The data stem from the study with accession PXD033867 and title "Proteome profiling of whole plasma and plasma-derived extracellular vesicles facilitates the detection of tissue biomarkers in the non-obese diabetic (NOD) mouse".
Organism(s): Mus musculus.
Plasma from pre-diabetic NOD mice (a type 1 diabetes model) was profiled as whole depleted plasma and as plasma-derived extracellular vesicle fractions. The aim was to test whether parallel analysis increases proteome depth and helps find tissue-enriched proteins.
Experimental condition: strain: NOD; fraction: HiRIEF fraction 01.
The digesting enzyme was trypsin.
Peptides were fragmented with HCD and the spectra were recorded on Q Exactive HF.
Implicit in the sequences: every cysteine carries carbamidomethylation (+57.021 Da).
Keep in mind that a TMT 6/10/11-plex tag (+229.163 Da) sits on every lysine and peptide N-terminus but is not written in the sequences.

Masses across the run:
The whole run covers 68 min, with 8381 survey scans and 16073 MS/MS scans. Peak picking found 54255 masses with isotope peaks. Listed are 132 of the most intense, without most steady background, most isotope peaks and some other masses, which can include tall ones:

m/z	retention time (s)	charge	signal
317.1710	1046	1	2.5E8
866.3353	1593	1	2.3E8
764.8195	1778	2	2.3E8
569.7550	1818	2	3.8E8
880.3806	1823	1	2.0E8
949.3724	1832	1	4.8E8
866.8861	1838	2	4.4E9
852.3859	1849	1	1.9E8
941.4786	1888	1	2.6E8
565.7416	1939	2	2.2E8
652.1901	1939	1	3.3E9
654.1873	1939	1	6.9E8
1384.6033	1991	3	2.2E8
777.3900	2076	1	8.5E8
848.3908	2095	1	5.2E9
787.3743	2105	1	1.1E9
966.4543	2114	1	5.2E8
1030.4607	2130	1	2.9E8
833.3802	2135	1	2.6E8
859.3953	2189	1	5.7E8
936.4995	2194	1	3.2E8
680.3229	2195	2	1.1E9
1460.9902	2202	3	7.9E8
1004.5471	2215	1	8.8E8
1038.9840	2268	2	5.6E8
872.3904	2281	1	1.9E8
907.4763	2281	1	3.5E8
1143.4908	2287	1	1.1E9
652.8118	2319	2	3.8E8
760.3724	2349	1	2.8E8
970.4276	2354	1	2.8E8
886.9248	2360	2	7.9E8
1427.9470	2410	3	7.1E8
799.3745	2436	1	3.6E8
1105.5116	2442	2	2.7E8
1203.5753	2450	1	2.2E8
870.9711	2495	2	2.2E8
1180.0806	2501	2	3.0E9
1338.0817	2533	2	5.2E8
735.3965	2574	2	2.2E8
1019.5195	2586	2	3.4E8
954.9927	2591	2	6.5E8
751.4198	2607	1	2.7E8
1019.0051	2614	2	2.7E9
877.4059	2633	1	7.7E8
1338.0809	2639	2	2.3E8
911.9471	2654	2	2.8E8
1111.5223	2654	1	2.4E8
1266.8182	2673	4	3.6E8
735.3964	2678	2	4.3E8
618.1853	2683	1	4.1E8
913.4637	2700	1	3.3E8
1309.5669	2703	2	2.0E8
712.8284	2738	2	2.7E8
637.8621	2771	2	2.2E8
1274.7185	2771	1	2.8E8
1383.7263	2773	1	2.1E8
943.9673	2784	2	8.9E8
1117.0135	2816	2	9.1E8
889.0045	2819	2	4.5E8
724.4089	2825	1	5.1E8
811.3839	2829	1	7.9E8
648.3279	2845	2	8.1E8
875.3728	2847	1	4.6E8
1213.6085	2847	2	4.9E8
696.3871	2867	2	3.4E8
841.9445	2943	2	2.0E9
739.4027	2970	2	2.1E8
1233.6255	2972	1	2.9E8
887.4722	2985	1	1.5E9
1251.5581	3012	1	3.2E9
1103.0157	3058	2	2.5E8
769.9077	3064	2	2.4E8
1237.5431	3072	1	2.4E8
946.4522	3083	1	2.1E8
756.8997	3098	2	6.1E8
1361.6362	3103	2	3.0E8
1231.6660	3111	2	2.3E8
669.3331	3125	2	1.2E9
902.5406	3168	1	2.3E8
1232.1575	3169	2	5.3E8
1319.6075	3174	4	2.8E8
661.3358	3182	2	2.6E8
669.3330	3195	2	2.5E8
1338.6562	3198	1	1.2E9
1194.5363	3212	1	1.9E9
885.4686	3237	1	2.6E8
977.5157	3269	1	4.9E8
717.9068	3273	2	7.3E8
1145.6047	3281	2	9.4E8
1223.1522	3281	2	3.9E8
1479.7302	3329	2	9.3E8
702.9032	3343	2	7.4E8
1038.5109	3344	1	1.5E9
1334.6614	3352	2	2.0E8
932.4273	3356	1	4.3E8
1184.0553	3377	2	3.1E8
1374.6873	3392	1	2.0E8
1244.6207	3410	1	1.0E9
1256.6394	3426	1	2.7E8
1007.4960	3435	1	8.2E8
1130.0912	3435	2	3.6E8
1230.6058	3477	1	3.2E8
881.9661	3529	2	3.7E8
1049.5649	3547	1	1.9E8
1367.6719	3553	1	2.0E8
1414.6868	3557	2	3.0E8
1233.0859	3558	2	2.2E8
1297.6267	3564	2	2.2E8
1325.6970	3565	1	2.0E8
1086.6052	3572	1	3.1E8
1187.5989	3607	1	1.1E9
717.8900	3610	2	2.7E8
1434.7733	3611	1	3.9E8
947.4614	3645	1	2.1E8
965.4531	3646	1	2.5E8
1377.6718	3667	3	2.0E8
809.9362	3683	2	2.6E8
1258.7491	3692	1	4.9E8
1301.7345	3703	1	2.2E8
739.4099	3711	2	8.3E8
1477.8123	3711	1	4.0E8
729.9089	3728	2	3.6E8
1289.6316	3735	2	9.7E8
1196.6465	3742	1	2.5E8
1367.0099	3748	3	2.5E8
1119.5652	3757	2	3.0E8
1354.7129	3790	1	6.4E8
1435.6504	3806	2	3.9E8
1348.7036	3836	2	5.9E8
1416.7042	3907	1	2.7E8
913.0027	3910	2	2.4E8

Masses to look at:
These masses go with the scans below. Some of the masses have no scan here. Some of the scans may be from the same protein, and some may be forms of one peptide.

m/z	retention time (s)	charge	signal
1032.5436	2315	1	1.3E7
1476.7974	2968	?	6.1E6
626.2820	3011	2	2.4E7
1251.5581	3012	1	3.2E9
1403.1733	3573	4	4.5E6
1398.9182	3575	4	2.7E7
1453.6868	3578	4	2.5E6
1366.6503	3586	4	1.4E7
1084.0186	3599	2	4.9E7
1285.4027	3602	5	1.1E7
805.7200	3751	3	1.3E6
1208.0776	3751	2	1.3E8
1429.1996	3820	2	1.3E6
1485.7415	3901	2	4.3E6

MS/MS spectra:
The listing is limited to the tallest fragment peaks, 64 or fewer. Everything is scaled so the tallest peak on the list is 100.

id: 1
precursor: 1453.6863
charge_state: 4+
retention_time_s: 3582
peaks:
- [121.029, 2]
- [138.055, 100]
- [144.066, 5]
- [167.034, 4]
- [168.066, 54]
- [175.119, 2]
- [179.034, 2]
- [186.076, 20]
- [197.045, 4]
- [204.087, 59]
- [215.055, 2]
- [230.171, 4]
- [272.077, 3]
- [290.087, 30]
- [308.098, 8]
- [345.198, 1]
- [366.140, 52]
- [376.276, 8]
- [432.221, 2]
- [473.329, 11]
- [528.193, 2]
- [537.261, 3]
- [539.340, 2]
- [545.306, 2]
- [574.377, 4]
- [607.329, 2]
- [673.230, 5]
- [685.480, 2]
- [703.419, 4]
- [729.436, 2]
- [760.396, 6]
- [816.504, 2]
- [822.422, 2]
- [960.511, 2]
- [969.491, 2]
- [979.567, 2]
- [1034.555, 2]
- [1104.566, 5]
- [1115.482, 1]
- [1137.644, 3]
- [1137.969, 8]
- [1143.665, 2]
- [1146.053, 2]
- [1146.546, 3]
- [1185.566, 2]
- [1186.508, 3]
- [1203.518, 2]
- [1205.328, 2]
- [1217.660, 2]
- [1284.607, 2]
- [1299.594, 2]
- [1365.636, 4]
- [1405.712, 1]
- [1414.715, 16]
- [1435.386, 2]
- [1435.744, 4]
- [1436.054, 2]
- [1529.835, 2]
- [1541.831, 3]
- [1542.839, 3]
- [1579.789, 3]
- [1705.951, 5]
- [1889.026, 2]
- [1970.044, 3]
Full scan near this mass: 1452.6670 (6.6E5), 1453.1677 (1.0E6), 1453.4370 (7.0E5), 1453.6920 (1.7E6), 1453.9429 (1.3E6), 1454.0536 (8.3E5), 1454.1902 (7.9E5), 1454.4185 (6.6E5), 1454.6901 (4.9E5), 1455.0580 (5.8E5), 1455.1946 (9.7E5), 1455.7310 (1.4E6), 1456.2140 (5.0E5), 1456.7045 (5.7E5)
Putative peptide: VVSVDISFRPLN[+2601.8945]ETFPVVYIETPK with an M+2 precursor
Match confidence: 0.90
Protein: Pregnancy zone protein (Pzp, Q61838)
Peak annotations: HexNAc fragment = 138.055, HexNAc = 204.087, HexNAc-2H2O = 168.066, HexHexNAc = 366.140, NeuGc-H2O = 290.087, HexNAc-H2O = 186.076, y2 = 473.329, NeuGc = 308.098, Y1 3+ M+1 = 1137.969, y1 = 376.276, HexNAc fragment = 144.066, Y1 2+ = 1705.951, y3 = 574.377, intact tag = 230.171, y4 = 703.419, Y1 3+ = 1137.644, b5 = 729.436, y6 = 979.567, Hex2HexNAc = 528.193, y5 = 816.504, Y2 3+ = 1205.328

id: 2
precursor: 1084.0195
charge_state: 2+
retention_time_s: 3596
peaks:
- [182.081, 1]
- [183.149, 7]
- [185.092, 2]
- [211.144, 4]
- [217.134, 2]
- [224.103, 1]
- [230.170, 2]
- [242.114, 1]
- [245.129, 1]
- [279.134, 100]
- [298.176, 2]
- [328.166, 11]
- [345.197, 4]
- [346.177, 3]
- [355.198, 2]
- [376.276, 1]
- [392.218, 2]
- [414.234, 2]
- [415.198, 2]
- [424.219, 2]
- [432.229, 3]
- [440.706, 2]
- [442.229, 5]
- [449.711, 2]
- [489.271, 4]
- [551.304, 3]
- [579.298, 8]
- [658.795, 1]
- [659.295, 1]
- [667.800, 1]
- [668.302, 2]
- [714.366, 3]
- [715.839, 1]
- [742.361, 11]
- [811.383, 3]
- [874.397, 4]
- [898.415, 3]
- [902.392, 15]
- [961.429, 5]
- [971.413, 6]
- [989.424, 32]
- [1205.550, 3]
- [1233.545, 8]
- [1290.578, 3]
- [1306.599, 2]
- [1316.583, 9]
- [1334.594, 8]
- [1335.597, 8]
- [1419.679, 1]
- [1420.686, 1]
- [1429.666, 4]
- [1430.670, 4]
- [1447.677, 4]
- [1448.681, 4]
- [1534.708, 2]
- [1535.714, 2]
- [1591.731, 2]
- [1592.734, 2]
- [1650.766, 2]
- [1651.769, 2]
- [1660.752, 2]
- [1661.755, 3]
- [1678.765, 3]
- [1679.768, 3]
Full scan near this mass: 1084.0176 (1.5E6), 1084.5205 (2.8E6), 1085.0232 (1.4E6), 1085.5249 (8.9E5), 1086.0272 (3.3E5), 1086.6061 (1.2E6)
Putative peptide: DSFYCSPFTISGSPLPY
Match confidence: 0.99
Protein: Pregnancy zone protein (Pzp, Q61838)
Peak annotations: y2 = 279.134, b6 = 989.424, b5 = 902.392, int PFT-H2O = 328.166, b4 = 742.361, b9-H2O = 1316.583, b3 = 579.298, b9 M+1 = 1335.597, b9 = 1334.594, b8 = 1233.545, int PL-CO = 183.149, b6-H2O = 971.413, a6 = 961.429, b10 M+1 = 1448.681, a5 = 874.397, b1 = 345.197, y4 = 489.271, int PL = 211.144, b10 = 1447.677, b10-H2O M+1 = 1430.670, b10-H2O = 1429.666, b13 M+1 = 1679.768, a4 = 714.366, int PFT = 346.177, a8 = 1205.550, b2 = 432.229, b13 = 1678.765, a3 = 551.304, b13-H2O M+1 = 1661.755, b11 M+1 = 1535.714, int PF-CO = 217.134, a9 = 1306.599, int SPL = 298.176, a13 M+1 = 1651.769, b11 = 1534.708, b13-H2O = 1660.752, b12 M+1 = 1592.734, intact tag = 230.170, y3 = 392.218, int SP = 185.092, a13 = 1650.766, int GSPL = 355.198, b12 = 1591.731, int PF = 245.129, int GSP-H2O = 224.103, y1 = 182.081, a10 M+1 = 1420.686, int GSP = 242.114, a10 = 1419.679

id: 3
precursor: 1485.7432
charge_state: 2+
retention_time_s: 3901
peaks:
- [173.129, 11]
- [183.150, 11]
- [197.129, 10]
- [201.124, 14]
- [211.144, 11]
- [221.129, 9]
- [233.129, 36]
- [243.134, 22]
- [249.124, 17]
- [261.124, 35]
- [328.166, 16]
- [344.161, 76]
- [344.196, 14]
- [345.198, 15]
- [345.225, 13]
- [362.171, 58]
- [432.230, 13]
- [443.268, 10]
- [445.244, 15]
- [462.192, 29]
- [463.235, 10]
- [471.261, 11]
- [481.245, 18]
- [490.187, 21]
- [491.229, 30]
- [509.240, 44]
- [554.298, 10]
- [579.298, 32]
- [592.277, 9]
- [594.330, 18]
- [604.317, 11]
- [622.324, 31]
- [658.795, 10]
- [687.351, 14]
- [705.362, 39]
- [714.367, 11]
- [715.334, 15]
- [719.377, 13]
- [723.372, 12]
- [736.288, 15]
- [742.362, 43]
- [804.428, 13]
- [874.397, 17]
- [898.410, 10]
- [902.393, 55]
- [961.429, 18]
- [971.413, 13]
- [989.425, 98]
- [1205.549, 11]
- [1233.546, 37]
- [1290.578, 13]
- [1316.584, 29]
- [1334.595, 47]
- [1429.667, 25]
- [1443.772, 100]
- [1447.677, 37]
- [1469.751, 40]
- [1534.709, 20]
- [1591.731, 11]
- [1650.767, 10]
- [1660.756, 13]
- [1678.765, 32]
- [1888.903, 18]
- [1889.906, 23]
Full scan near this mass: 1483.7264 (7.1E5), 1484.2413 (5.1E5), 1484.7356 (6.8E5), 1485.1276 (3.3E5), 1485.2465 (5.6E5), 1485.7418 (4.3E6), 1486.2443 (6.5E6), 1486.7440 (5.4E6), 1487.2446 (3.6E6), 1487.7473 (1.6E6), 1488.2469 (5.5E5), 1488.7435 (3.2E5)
Relative to scan 2, the neutral mass is about 803.45 Da heavier. Recurring here: scan 2's b5, b6, b8, b9, b10, b11, b12 and b13.
Putative peptide: DSFYCSPFTISGSPLPYTFITVEI
Match confidence: 0.99
Protein: Pregnancy zone protein (Pzp, Q61838)
Peak annotations: b6 = 989.425, int PYT-H2O = 344.161, int PYT = 362.171, b5 = 902.393, b9 = 1334.595, int PYTF = 509.240, b4 = 742.362, b8 = 1233.546, b10 = 1447.677, b3 = 579.298, b13 = 1678.765, int PYTFI = 622.324, b9-H2O = 1316.584, b10-H2O = 1429.667, b15 M+1 = 1889.906, y2-H2O = 243.134, b11 = 1534.709, a6 = 961.429, b15 = 1888.903, a5 = 874.397, b1 = 345.198, int PLPYTF = 719.377, b13-H2O = 1660.756, b6-H2O = 971.413, b2 = 432.230, int PYTFIT = 723.372, a8 = 1205.549, a4 = 714.367, int PLPY = 471.261, b12 = 1591.731, a13 = 1650.767

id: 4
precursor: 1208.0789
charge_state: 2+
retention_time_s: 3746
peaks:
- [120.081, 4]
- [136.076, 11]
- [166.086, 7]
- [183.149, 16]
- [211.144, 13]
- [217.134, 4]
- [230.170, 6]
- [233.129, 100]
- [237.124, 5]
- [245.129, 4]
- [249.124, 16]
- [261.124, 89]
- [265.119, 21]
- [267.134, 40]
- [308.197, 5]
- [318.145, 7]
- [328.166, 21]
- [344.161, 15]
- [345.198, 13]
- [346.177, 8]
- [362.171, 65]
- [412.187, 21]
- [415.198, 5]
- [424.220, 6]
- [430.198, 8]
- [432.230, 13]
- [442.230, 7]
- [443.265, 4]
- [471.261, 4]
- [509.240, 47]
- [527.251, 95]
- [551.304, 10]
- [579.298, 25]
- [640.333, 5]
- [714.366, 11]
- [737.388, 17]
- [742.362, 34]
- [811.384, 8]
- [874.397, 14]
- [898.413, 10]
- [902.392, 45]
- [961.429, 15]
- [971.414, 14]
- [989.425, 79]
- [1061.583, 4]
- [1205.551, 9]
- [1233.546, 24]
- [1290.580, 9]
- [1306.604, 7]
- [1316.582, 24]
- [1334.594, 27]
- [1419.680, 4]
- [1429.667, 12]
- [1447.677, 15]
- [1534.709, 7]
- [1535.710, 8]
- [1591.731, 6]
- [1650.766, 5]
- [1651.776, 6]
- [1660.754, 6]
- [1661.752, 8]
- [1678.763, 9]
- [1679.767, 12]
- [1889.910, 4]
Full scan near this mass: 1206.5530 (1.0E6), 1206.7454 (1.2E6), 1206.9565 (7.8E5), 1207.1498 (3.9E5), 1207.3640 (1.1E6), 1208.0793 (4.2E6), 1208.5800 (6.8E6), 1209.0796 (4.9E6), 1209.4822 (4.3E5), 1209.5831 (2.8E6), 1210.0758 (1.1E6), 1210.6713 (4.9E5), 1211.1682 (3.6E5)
Against scan 2, the neutral mass is about 248.12 Da heavier. Recurring here: scan 2's b5, b6, b8, b9, b10, b11, b12 and b13. Moved by the same mass: that scan's y1 to 430.198 (y3 here), y2 to 527.251 (y4 here), y3 to 640.333 (y5 here), y4 to 737.388 (y6 here).
Putative peptide: DSFYCSPFTISGSPLPYTF
Match confidence: 0.99
Protein: Pregnancy zone protein (Pzp, Q61838)
Peak annotations: int PY-CO = 233.129, y4 = 527.251, int PY = 261.124, b6 = 989.425, int PYT = 362.171, y4-H2O = 509.240, b5 = 902.392, y2 = 267.134, b4 = 742.362, b9 = 1334.594, b3 = 579.298, b9-H2O = 1316.582, b8 = 1233.546, int YT = 265.119, int PFT-H2O = 328.166, y3-H2O = 412.187, y6 = 737.388, y2-H2O = 249.124, int PL-CO = 183.149, int PYT-H2O = 344.161, a6 = 961.429, b10 = 1447.677, a5 = 874.397, b6-H2O = 971.414, int PL = 211.144, b1 = 345.198, b2 = 432.230, b10-H2O = 1429.667, b13 M+1 = 1679.767, imm(Y) = 136.076, a4 = 714.366, a3 = 551.304, b13 = 1678.763, a8 = 1205.551, y3 = 430.198, int PFT = 346.177, b11 M+1 = 1535.710, b13-H2O M+1 = 1661.752, y1 = 166.086, b11 = 1534.709, a9 = 1306.604, a13 M+1 = 1651.776, intact tag = 230.170, b12 = 1591.731, b13-H2O = 1660.754, int YT-CO = 237.124, a13 = 1650.766, y5 = 640.333, int PLP = 308.197, int PF-CO = 217.134, a10 = 1419.680, int PF = 245.129, imm(F) = 120.081, int PLPY = 471.261

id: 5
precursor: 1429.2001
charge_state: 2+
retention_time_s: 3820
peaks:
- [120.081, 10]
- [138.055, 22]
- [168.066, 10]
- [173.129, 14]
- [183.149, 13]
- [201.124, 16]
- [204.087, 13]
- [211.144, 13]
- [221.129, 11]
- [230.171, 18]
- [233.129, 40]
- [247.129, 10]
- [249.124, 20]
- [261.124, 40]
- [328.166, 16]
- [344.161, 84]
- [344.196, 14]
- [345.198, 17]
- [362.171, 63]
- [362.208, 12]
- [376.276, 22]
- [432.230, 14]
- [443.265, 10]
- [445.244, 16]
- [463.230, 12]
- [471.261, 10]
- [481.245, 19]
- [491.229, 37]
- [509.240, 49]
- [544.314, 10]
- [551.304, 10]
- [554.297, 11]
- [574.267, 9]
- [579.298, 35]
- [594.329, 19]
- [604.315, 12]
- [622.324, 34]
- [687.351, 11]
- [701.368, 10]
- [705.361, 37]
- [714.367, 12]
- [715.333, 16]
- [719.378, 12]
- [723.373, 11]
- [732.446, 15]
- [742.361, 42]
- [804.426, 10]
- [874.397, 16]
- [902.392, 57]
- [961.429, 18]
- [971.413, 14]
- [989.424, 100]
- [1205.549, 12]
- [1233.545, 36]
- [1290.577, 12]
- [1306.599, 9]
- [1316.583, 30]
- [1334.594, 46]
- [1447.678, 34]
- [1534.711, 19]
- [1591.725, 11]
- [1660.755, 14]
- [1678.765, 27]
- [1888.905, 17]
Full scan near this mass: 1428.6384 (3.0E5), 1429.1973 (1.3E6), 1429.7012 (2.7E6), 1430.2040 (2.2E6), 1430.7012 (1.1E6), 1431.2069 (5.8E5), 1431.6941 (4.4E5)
Against scan 3, this peptide measures about 113.09 Da lighter. Recurring here: scan 3's b6, b8, b9, b10, b11, b12, b13 and b15.
Putative peptide: DSFYCSPFTISGSPLPYTFITVE
Match confidence: 0.99
Protein: Pregnancy zone protein (Pzp, Q61838)
Peak annotations: b6 = 989.424, int PYT-H2O = 344.161, int PYT = 362.171, b5 = 902.392, int PYTF = 509.240, b9 = 1334.594, b4 = 742.361, b8 = 1233.545, b3 = 579.298, b10 = 1447.678, int PYTFI = 622.324, b9-H2O = 1316.583, b13 = 1678.765, b11 = 1534.711, intact tag = 230.171, a6 = 961.429, b1 = 345.198, b15 = 1888.905, a5 = 874.397, b2 = 432.230, int FTI-H2O = 344.196, b6-H2O = 971.413, b13-H2O = 1660.755, int PLPYTF = 719.378, a4 = 714.367, int FTI = 362.208, a8 = 1205.549, b12 = 1591.725, int PYTFIT = 723.373, y2 = 247.129, a3 = 551.304, int PLPY = 471.261, imm(F) = 120.081, a9 = 1306.599

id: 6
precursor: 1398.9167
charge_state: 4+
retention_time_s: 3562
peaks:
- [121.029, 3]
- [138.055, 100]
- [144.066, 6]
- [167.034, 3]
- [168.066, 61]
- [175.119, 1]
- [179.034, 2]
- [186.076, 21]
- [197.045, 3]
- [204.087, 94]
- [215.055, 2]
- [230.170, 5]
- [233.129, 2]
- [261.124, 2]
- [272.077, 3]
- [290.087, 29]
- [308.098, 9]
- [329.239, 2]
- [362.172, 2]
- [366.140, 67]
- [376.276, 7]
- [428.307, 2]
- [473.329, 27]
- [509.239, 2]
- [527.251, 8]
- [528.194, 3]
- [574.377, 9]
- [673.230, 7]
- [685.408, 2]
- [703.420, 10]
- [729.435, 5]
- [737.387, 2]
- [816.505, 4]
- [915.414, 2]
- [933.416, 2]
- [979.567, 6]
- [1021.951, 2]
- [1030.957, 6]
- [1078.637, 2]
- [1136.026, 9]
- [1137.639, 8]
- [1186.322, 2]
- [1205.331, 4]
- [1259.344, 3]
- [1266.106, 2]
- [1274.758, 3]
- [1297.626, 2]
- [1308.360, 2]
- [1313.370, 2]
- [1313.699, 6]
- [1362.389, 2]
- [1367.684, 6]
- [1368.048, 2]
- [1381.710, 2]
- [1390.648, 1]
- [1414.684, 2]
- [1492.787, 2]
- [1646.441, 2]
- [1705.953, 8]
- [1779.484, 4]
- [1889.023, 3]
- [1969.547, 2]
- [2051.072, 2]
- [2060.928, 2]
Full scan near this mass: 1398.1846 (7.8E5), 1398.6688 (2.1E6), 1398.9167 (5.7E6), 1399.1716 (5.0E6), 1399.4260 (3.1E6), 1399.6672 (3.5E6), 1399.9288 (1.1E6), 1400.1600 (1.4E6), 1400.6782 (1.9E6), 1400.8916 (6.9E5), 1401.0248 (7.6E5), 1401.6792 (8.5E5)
Putative peptide: VVSVDISFRPLN[+2382.8202]ETFPVVYIETPK with an M+2 precursor
Match confidence: 0.90
Protein: Pregnancy zone protein (Pzp, Q61838)
Peak annotations: HexNAc fragment = 138.055, HexNAc = 204.087, HexHexNAc = 366.140, HexNAc-2H2O = 168.066, NeuGc-H2O = 290.087, y2 = 473.329, HexNAc-H2O = 186.076, y4 = 703.420, y3 = 574.377, NeuGc = 308.098, Y1 3+ = 1137.639, Y1 2+ = 1705.953, y1 = 376.276, Y4 3+ M+1 = 1313.699, y6 = 979.567, HexNAc fragment = 144.066, intact tag = 230.170, b5 = 729.435, y5 = 816.505, Y2 3+ = 1205.331, y9 = 1274.758, Y3 3+ = 1259.344, Hex2HexNAc = 528.194, Y1+Fuc 3+ = 1186.322, Y4 3+ = 1313.370, y7 = 1078.637, b1 = 329.239, Y4 2+ = 1969.547, y4-H2O = 685.408, b2 = 428.307

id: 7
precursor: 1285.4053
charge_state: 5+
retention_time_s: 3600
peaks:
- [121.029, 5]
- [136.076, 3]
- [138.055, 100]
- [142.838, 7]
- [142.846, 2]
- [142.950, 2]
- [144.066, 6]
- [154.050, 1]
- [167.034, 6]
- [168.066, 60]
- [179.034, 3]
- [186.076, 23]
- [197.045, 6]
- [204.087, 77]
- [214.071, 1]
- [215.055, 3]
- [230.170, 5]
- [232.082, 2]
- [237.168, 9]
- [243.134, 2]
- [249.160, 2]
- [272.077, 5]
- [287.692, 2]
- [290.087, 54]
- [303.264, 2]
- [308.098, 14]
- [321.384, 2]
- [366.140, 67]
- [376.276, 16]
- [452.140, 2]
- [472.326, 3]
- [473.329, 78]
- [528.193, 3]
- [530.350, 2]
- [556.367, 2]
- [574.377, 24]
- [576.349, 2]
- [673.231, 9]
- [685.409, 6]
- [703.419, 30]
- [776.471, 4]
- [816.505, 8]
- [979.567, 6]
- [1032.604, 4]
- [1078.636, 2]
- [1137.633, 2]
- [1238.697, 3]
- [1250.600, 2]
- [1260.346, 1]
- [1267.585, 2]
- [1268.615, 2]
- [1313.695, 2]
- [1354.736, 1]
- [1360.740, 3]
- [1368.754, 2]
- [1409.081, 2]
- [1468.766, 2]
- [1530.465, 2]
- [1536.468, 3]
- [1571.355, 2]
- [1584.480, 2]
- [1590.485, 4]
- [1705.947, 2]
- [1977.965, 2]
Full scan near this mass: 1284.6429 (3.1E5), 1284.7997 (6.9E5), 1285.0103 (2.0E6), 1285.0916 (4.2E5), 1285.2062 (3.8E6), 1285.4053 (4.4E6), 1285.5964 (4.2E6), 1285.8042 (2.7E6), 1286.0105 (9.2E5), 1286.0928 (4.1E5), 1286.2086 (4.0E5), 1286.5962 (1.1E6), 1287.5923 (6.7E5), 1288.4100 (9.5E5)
Putative peptide: none found

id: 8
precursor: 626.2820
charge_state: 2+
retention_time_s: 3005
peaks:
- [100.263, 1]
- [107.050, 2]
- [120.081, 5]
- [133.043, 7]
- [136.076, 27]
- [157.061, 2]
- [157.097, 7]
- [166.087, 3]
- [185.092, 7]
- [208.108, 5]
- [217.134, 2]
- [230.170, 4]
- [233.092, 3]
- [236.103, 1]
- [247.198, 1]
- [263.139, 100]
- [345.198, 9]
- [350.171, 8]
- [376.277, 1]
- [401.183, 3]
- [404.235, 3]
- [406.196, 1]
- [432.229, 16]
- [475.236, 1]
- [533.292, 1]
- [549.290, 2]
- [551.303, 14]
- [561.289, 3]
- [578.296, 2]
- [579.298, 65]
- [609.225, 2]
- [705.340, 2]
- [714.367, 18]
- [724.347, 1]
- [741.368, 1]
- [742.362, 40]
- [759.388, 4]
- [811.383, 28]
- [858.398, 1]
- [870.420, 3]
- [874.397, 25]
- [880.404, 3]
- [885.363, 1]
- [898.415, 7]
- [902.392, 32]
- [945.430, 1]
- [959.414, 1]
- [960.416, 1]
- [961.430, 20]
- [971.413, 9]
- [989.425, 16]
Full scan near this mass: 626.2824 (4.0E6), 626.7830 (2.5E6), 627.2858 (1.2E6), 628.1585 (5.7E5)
Compared with scan 2, this peptide measures about 915.47 Da lighter. Shared peaks include that scan's b1, b2, b3, b4, b5 and b6.
Putative peptide: DSFYCSPF
Match confidence: 0.99
Protein: Pregnancy zone protein (Pzp, Q61838)
Peak annotations: y2 = 263.139, b3 = 579.298, b4 = 742.362, b5 = 902.392, imm(Y) = 136.076, a5 = 874.397, a6 = 961.430, a4 = 714.367, b2 = 432.229, b6 = 989.425, a3 = 551.303, b6-H2O = 971.413, b1 = 345.198, y3 = 350.171, int SP = 185.092, int SP-CO = 157.097, imm(C(cam)) = 133.043, imm(F) = 120.081, intact tag = 230.170, y1 = 166.087, b3-H2O = 561.289, a2 = 404.235, b4-H2O = 724.347

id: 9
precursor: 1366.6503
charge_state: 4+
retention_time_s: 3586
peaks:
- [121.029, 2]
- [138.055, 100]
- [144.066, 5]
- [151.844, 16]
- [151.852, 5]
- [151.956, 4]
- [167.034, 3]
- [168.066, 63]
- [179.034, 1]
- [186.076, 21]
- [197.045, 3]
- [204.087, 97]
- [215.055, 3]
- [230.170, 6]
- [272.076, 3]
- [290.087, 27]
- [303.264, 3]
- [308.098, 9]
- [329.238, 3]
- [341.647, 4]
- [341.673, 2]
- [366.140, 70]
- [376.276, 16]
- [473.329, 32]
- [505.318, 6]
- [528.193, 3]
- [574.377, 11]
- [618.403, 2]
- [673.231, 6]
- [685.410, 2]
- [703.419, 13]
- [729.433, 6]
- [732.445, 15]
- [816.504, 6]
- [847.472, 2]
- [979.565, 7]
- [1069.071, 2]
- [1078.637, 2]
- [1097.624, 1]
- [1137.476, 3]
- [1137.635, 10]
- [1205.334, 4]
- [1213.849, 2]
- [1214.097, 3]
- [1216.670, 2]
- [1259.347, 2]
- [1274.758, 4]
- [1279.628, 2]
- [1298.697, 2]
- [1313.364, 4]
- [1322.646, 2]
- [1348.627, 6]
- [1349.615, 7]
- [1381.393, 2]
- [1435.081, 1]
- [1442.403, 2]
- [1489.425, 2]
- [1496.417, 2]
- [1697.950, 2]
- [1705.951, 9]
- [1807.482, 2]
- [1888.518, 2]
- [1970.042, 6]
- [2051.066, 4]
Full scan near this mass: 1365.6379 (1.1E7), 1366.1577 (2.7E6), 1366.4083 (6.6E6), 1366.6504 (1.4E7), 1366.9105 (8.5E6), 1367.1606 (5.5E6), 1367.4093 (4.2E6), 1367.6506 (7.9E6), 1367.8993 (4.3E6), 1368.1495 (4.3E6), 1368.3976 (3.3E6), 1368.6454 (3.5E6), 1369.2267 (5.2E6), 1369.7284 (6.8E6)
Putative peptide: VVSVDISFRPLN[+2253.7776]ETFPVVYIETPK with an M+2 precursor
Match confidence: 0.90
Protein: Pregnancy zone protein (Pzp, Q61838)
Peak annotations: HexNAc fragment = 138.055, HexNAc = 204.087, HexHexNAc = 366.140, HexNAc-2H2O = 168.066, y2 = 473.329, NeuGc-H2O = 290.087, HexNAc-H2O = 186.076, y1 = 376.276, y4 = 703.419, y3 = 574.377, Y1 3+ = 1137.635, Y1 2+ = 1705.951, NeuGc = 308.098, y6 = 979.565, intact tag = 230.170, y5 = 816.504, b5 = 729.433, HexNAc fragment = 144.066, y9 = 1274.758, Y4 3+ = 1313.364, Y2 3+ = 1205.334, Hex2HexNAc = 528.193, b1 = 329.238, Y2 2+ = 1807.482, Y3 3+ = 1259.347, y7 = 1078.637, Y3 2+ = 1888.518, y4-H2O = 685.410

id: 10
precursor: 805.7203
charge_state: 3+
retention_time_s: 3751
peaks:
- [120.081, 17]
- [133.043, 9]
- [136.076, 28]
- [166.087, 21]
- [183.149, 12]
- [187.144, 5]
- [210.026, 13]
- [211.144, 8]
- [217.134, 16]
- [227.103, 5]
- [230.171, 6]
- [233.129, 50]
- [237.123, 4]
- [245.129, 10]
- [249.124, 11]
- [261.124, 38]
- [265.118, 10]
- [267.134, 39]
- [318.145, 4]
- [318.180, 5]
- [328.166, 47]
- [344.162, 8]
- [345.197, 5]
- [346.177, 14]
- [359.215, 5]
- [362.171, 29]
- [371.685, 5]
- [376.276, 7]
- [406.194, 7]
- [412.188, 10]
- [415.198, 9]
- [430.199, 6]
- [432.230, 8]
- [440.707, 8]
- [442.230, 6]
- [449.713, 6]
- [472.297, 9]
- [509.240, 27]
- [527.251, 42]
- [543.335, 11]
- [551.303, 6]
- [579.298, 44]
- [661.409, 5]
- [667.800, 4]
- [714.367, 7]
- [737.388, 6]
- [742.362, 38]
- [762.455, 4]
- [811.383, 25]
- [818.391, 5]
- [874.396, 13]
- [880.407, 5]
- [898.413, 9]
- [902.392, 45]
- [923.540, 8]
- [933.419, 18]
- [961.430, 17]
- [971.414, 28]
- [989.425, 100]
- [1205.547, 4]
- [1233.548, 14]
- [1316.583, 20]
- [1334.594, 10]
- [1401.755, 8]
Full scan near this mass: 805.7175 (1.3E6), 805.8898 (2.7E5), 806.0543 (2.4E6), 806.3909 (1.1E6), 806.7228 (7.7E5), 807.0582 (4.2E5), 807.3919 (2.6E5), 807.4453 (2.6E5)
Same neutral mass as scan 4, at another charge and at about the same time. The peaks in common include that scan's b6, b8, b9, y1, y2, y3, y4 and y6.
Putative peptide: DSFYCSPFTISGSPLPYTF
Match confidence: 0.99
Protein: Pregnancy zone protein (Pzp, Q61838)
Peak annotations: b6 = 989.425, int PY-CO = 233.129, int PFT-H2O = 328.166, b5 = 902.392, b3 = 579.298, y4 = 527.251, y2 = 267.134, int PY = 261.124, b4 = 742.362, int PYT = 362.171, b6-H2O = 971.414, imm(Y) = 136.076, y4-H2O = 509.240, y1 = 166.087, b9-H2O = 1316.583, imm(F) = 120.081, a6 = 961.430, int PF-CO = 217.134, int PFT = 346.177, b8 = 1233.548, a5 = 874.396, int PL-CO = 183.149, y2-H2O = 249.124, y3-H2O = 412.188, int YT = 265.118, int PF = 245.129, b9 = 1334.594, imm(C(cam)) = 133.043, int PYT-H2O = 344.162, int PL = 211.144, b2 = 432.230, a4 = 714.367, y6 = 737.388, intact tag = 230.171, a3 = 551.303, y3 = 430.199, b1 = 345.197, a8 = 1205.547, int YT-CO = 237.123

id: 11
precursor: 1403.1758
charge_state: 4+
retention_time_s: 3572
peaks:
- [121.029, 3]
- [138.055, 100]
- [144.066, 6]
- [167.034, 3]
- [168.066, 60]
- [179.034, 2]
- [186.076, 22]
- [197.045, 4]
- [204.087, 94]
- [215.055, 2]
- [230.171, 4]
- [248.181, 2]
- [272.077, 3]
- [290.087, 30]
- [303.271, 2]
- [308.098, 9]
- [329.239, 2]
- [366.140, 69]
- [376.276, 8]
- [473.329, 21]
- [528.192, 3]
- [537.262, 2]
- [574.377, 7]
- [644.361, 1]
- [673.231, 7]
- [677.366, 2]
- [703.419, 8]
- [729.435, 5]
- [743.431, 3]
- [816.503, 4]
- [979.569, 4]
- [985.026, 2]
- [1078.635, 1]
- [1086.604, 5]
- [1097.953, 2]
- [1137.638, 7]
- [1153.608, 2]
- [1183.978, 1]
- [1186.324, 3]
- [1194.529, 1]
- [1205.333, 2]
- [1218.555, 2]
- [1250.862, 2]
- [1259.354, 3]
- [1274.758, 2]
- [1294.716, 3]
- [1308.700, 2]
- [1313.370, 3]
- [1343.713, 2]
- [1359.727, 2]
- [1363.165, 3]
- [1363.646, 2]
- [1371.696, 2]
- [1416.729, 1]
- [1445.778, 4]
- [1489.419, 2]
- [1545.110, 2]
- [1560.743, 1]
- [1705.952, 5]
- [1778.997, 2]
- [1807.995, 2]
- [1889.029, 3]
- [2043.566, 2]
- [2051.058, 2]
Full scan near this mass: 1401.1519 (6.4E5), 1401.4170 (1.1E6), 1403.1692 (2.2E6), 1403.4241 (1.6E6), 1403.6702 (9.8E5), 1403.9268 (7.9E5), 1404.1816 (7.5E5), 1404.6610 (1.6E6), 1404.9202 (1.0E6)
Putative peptide: VVSVDISFRPLN[+2399.8355]ETFPVVYIETPK with an M+2 precursor
Match confidence: 0.90
Protein: Pregnancy zone protein (Pzp, Q61838)
Peak annotations: HexNAc fragment = 138.055, HexNAc = 204.087, HexHexNAc = 366.140, HexNAc-2H2O = 168.066, NeuGc-H2O = 290.087, HexNAc-H2O = 186.076, y2 = 473.329, NeuGc = 308.098, y1 = 376.276, y4 = 703.419, y3 = 574.377, Y1 3+ = 1137.638, HexNAc fragment = 144.066, Y1 2+ = 1705.952, b5 = 729.435, y6 = 979.569, intact tag = 230.171, y5 = 816.503, Y1+Fuc 3+ = 1186.324, Y4 3+ = 1313.370, Hex2HexNAc = 528.192, Y3 3+ = 1259.354, y9 = 1274.758, Y2 3+ = 1205.333, b22-NH3 2+ = 1359.727, b1 = 329.239, y7 = 1078.635

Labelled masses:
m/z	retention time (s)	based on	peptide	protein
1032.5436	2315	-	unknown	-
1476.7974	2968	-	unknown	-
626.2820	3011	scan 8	DSFYCSPF	Pzp
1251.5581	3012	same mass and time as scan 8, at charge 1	DSFYCSPF	Pzp
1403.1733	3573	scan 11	VVSVDISFRPLN[+2399.8355]ETFPVVYIETPK with an M+2 precursor	Pzp
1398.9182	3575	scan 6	VVSVDISFRPLN[+2382.8202]ETFPVVYIETPK with an M+2 precursor	Pzp
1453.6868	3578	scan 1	VVSVDISFRPLN[+2601.8945]ETFPVVYIETPK with an M+2 precursor	Pzp
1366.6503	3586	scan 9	VVSVDISFRPLN[+2253.7776]ETFPVVYIETPK with an M+2 precursor	Pzp
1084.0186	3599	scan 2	DSFYCSPFTISGSPLPY	Pzp
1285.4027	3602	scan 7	unknown	-
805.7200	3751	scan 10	DSFYCSPFTISGSPLPYTF	Pzp
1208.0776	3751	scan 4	DSFYCSPFTISGSPLPYTF	Pzp
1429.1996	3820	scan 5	DSFYCSPFTISGSPLPYTFITVE	Pzp
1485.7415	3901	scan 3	DSFYCSPFTISGSPLPYTFITVEI	Pzp

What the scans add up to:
- Scans 1, 2, 3, 4, 5, 6, 8, 9, 10 and 11: 6 peptides of Pregnancy zone protein (Pzp, Q61838). These scans cover residues 82-105 and 146-169 of its 1495 residues.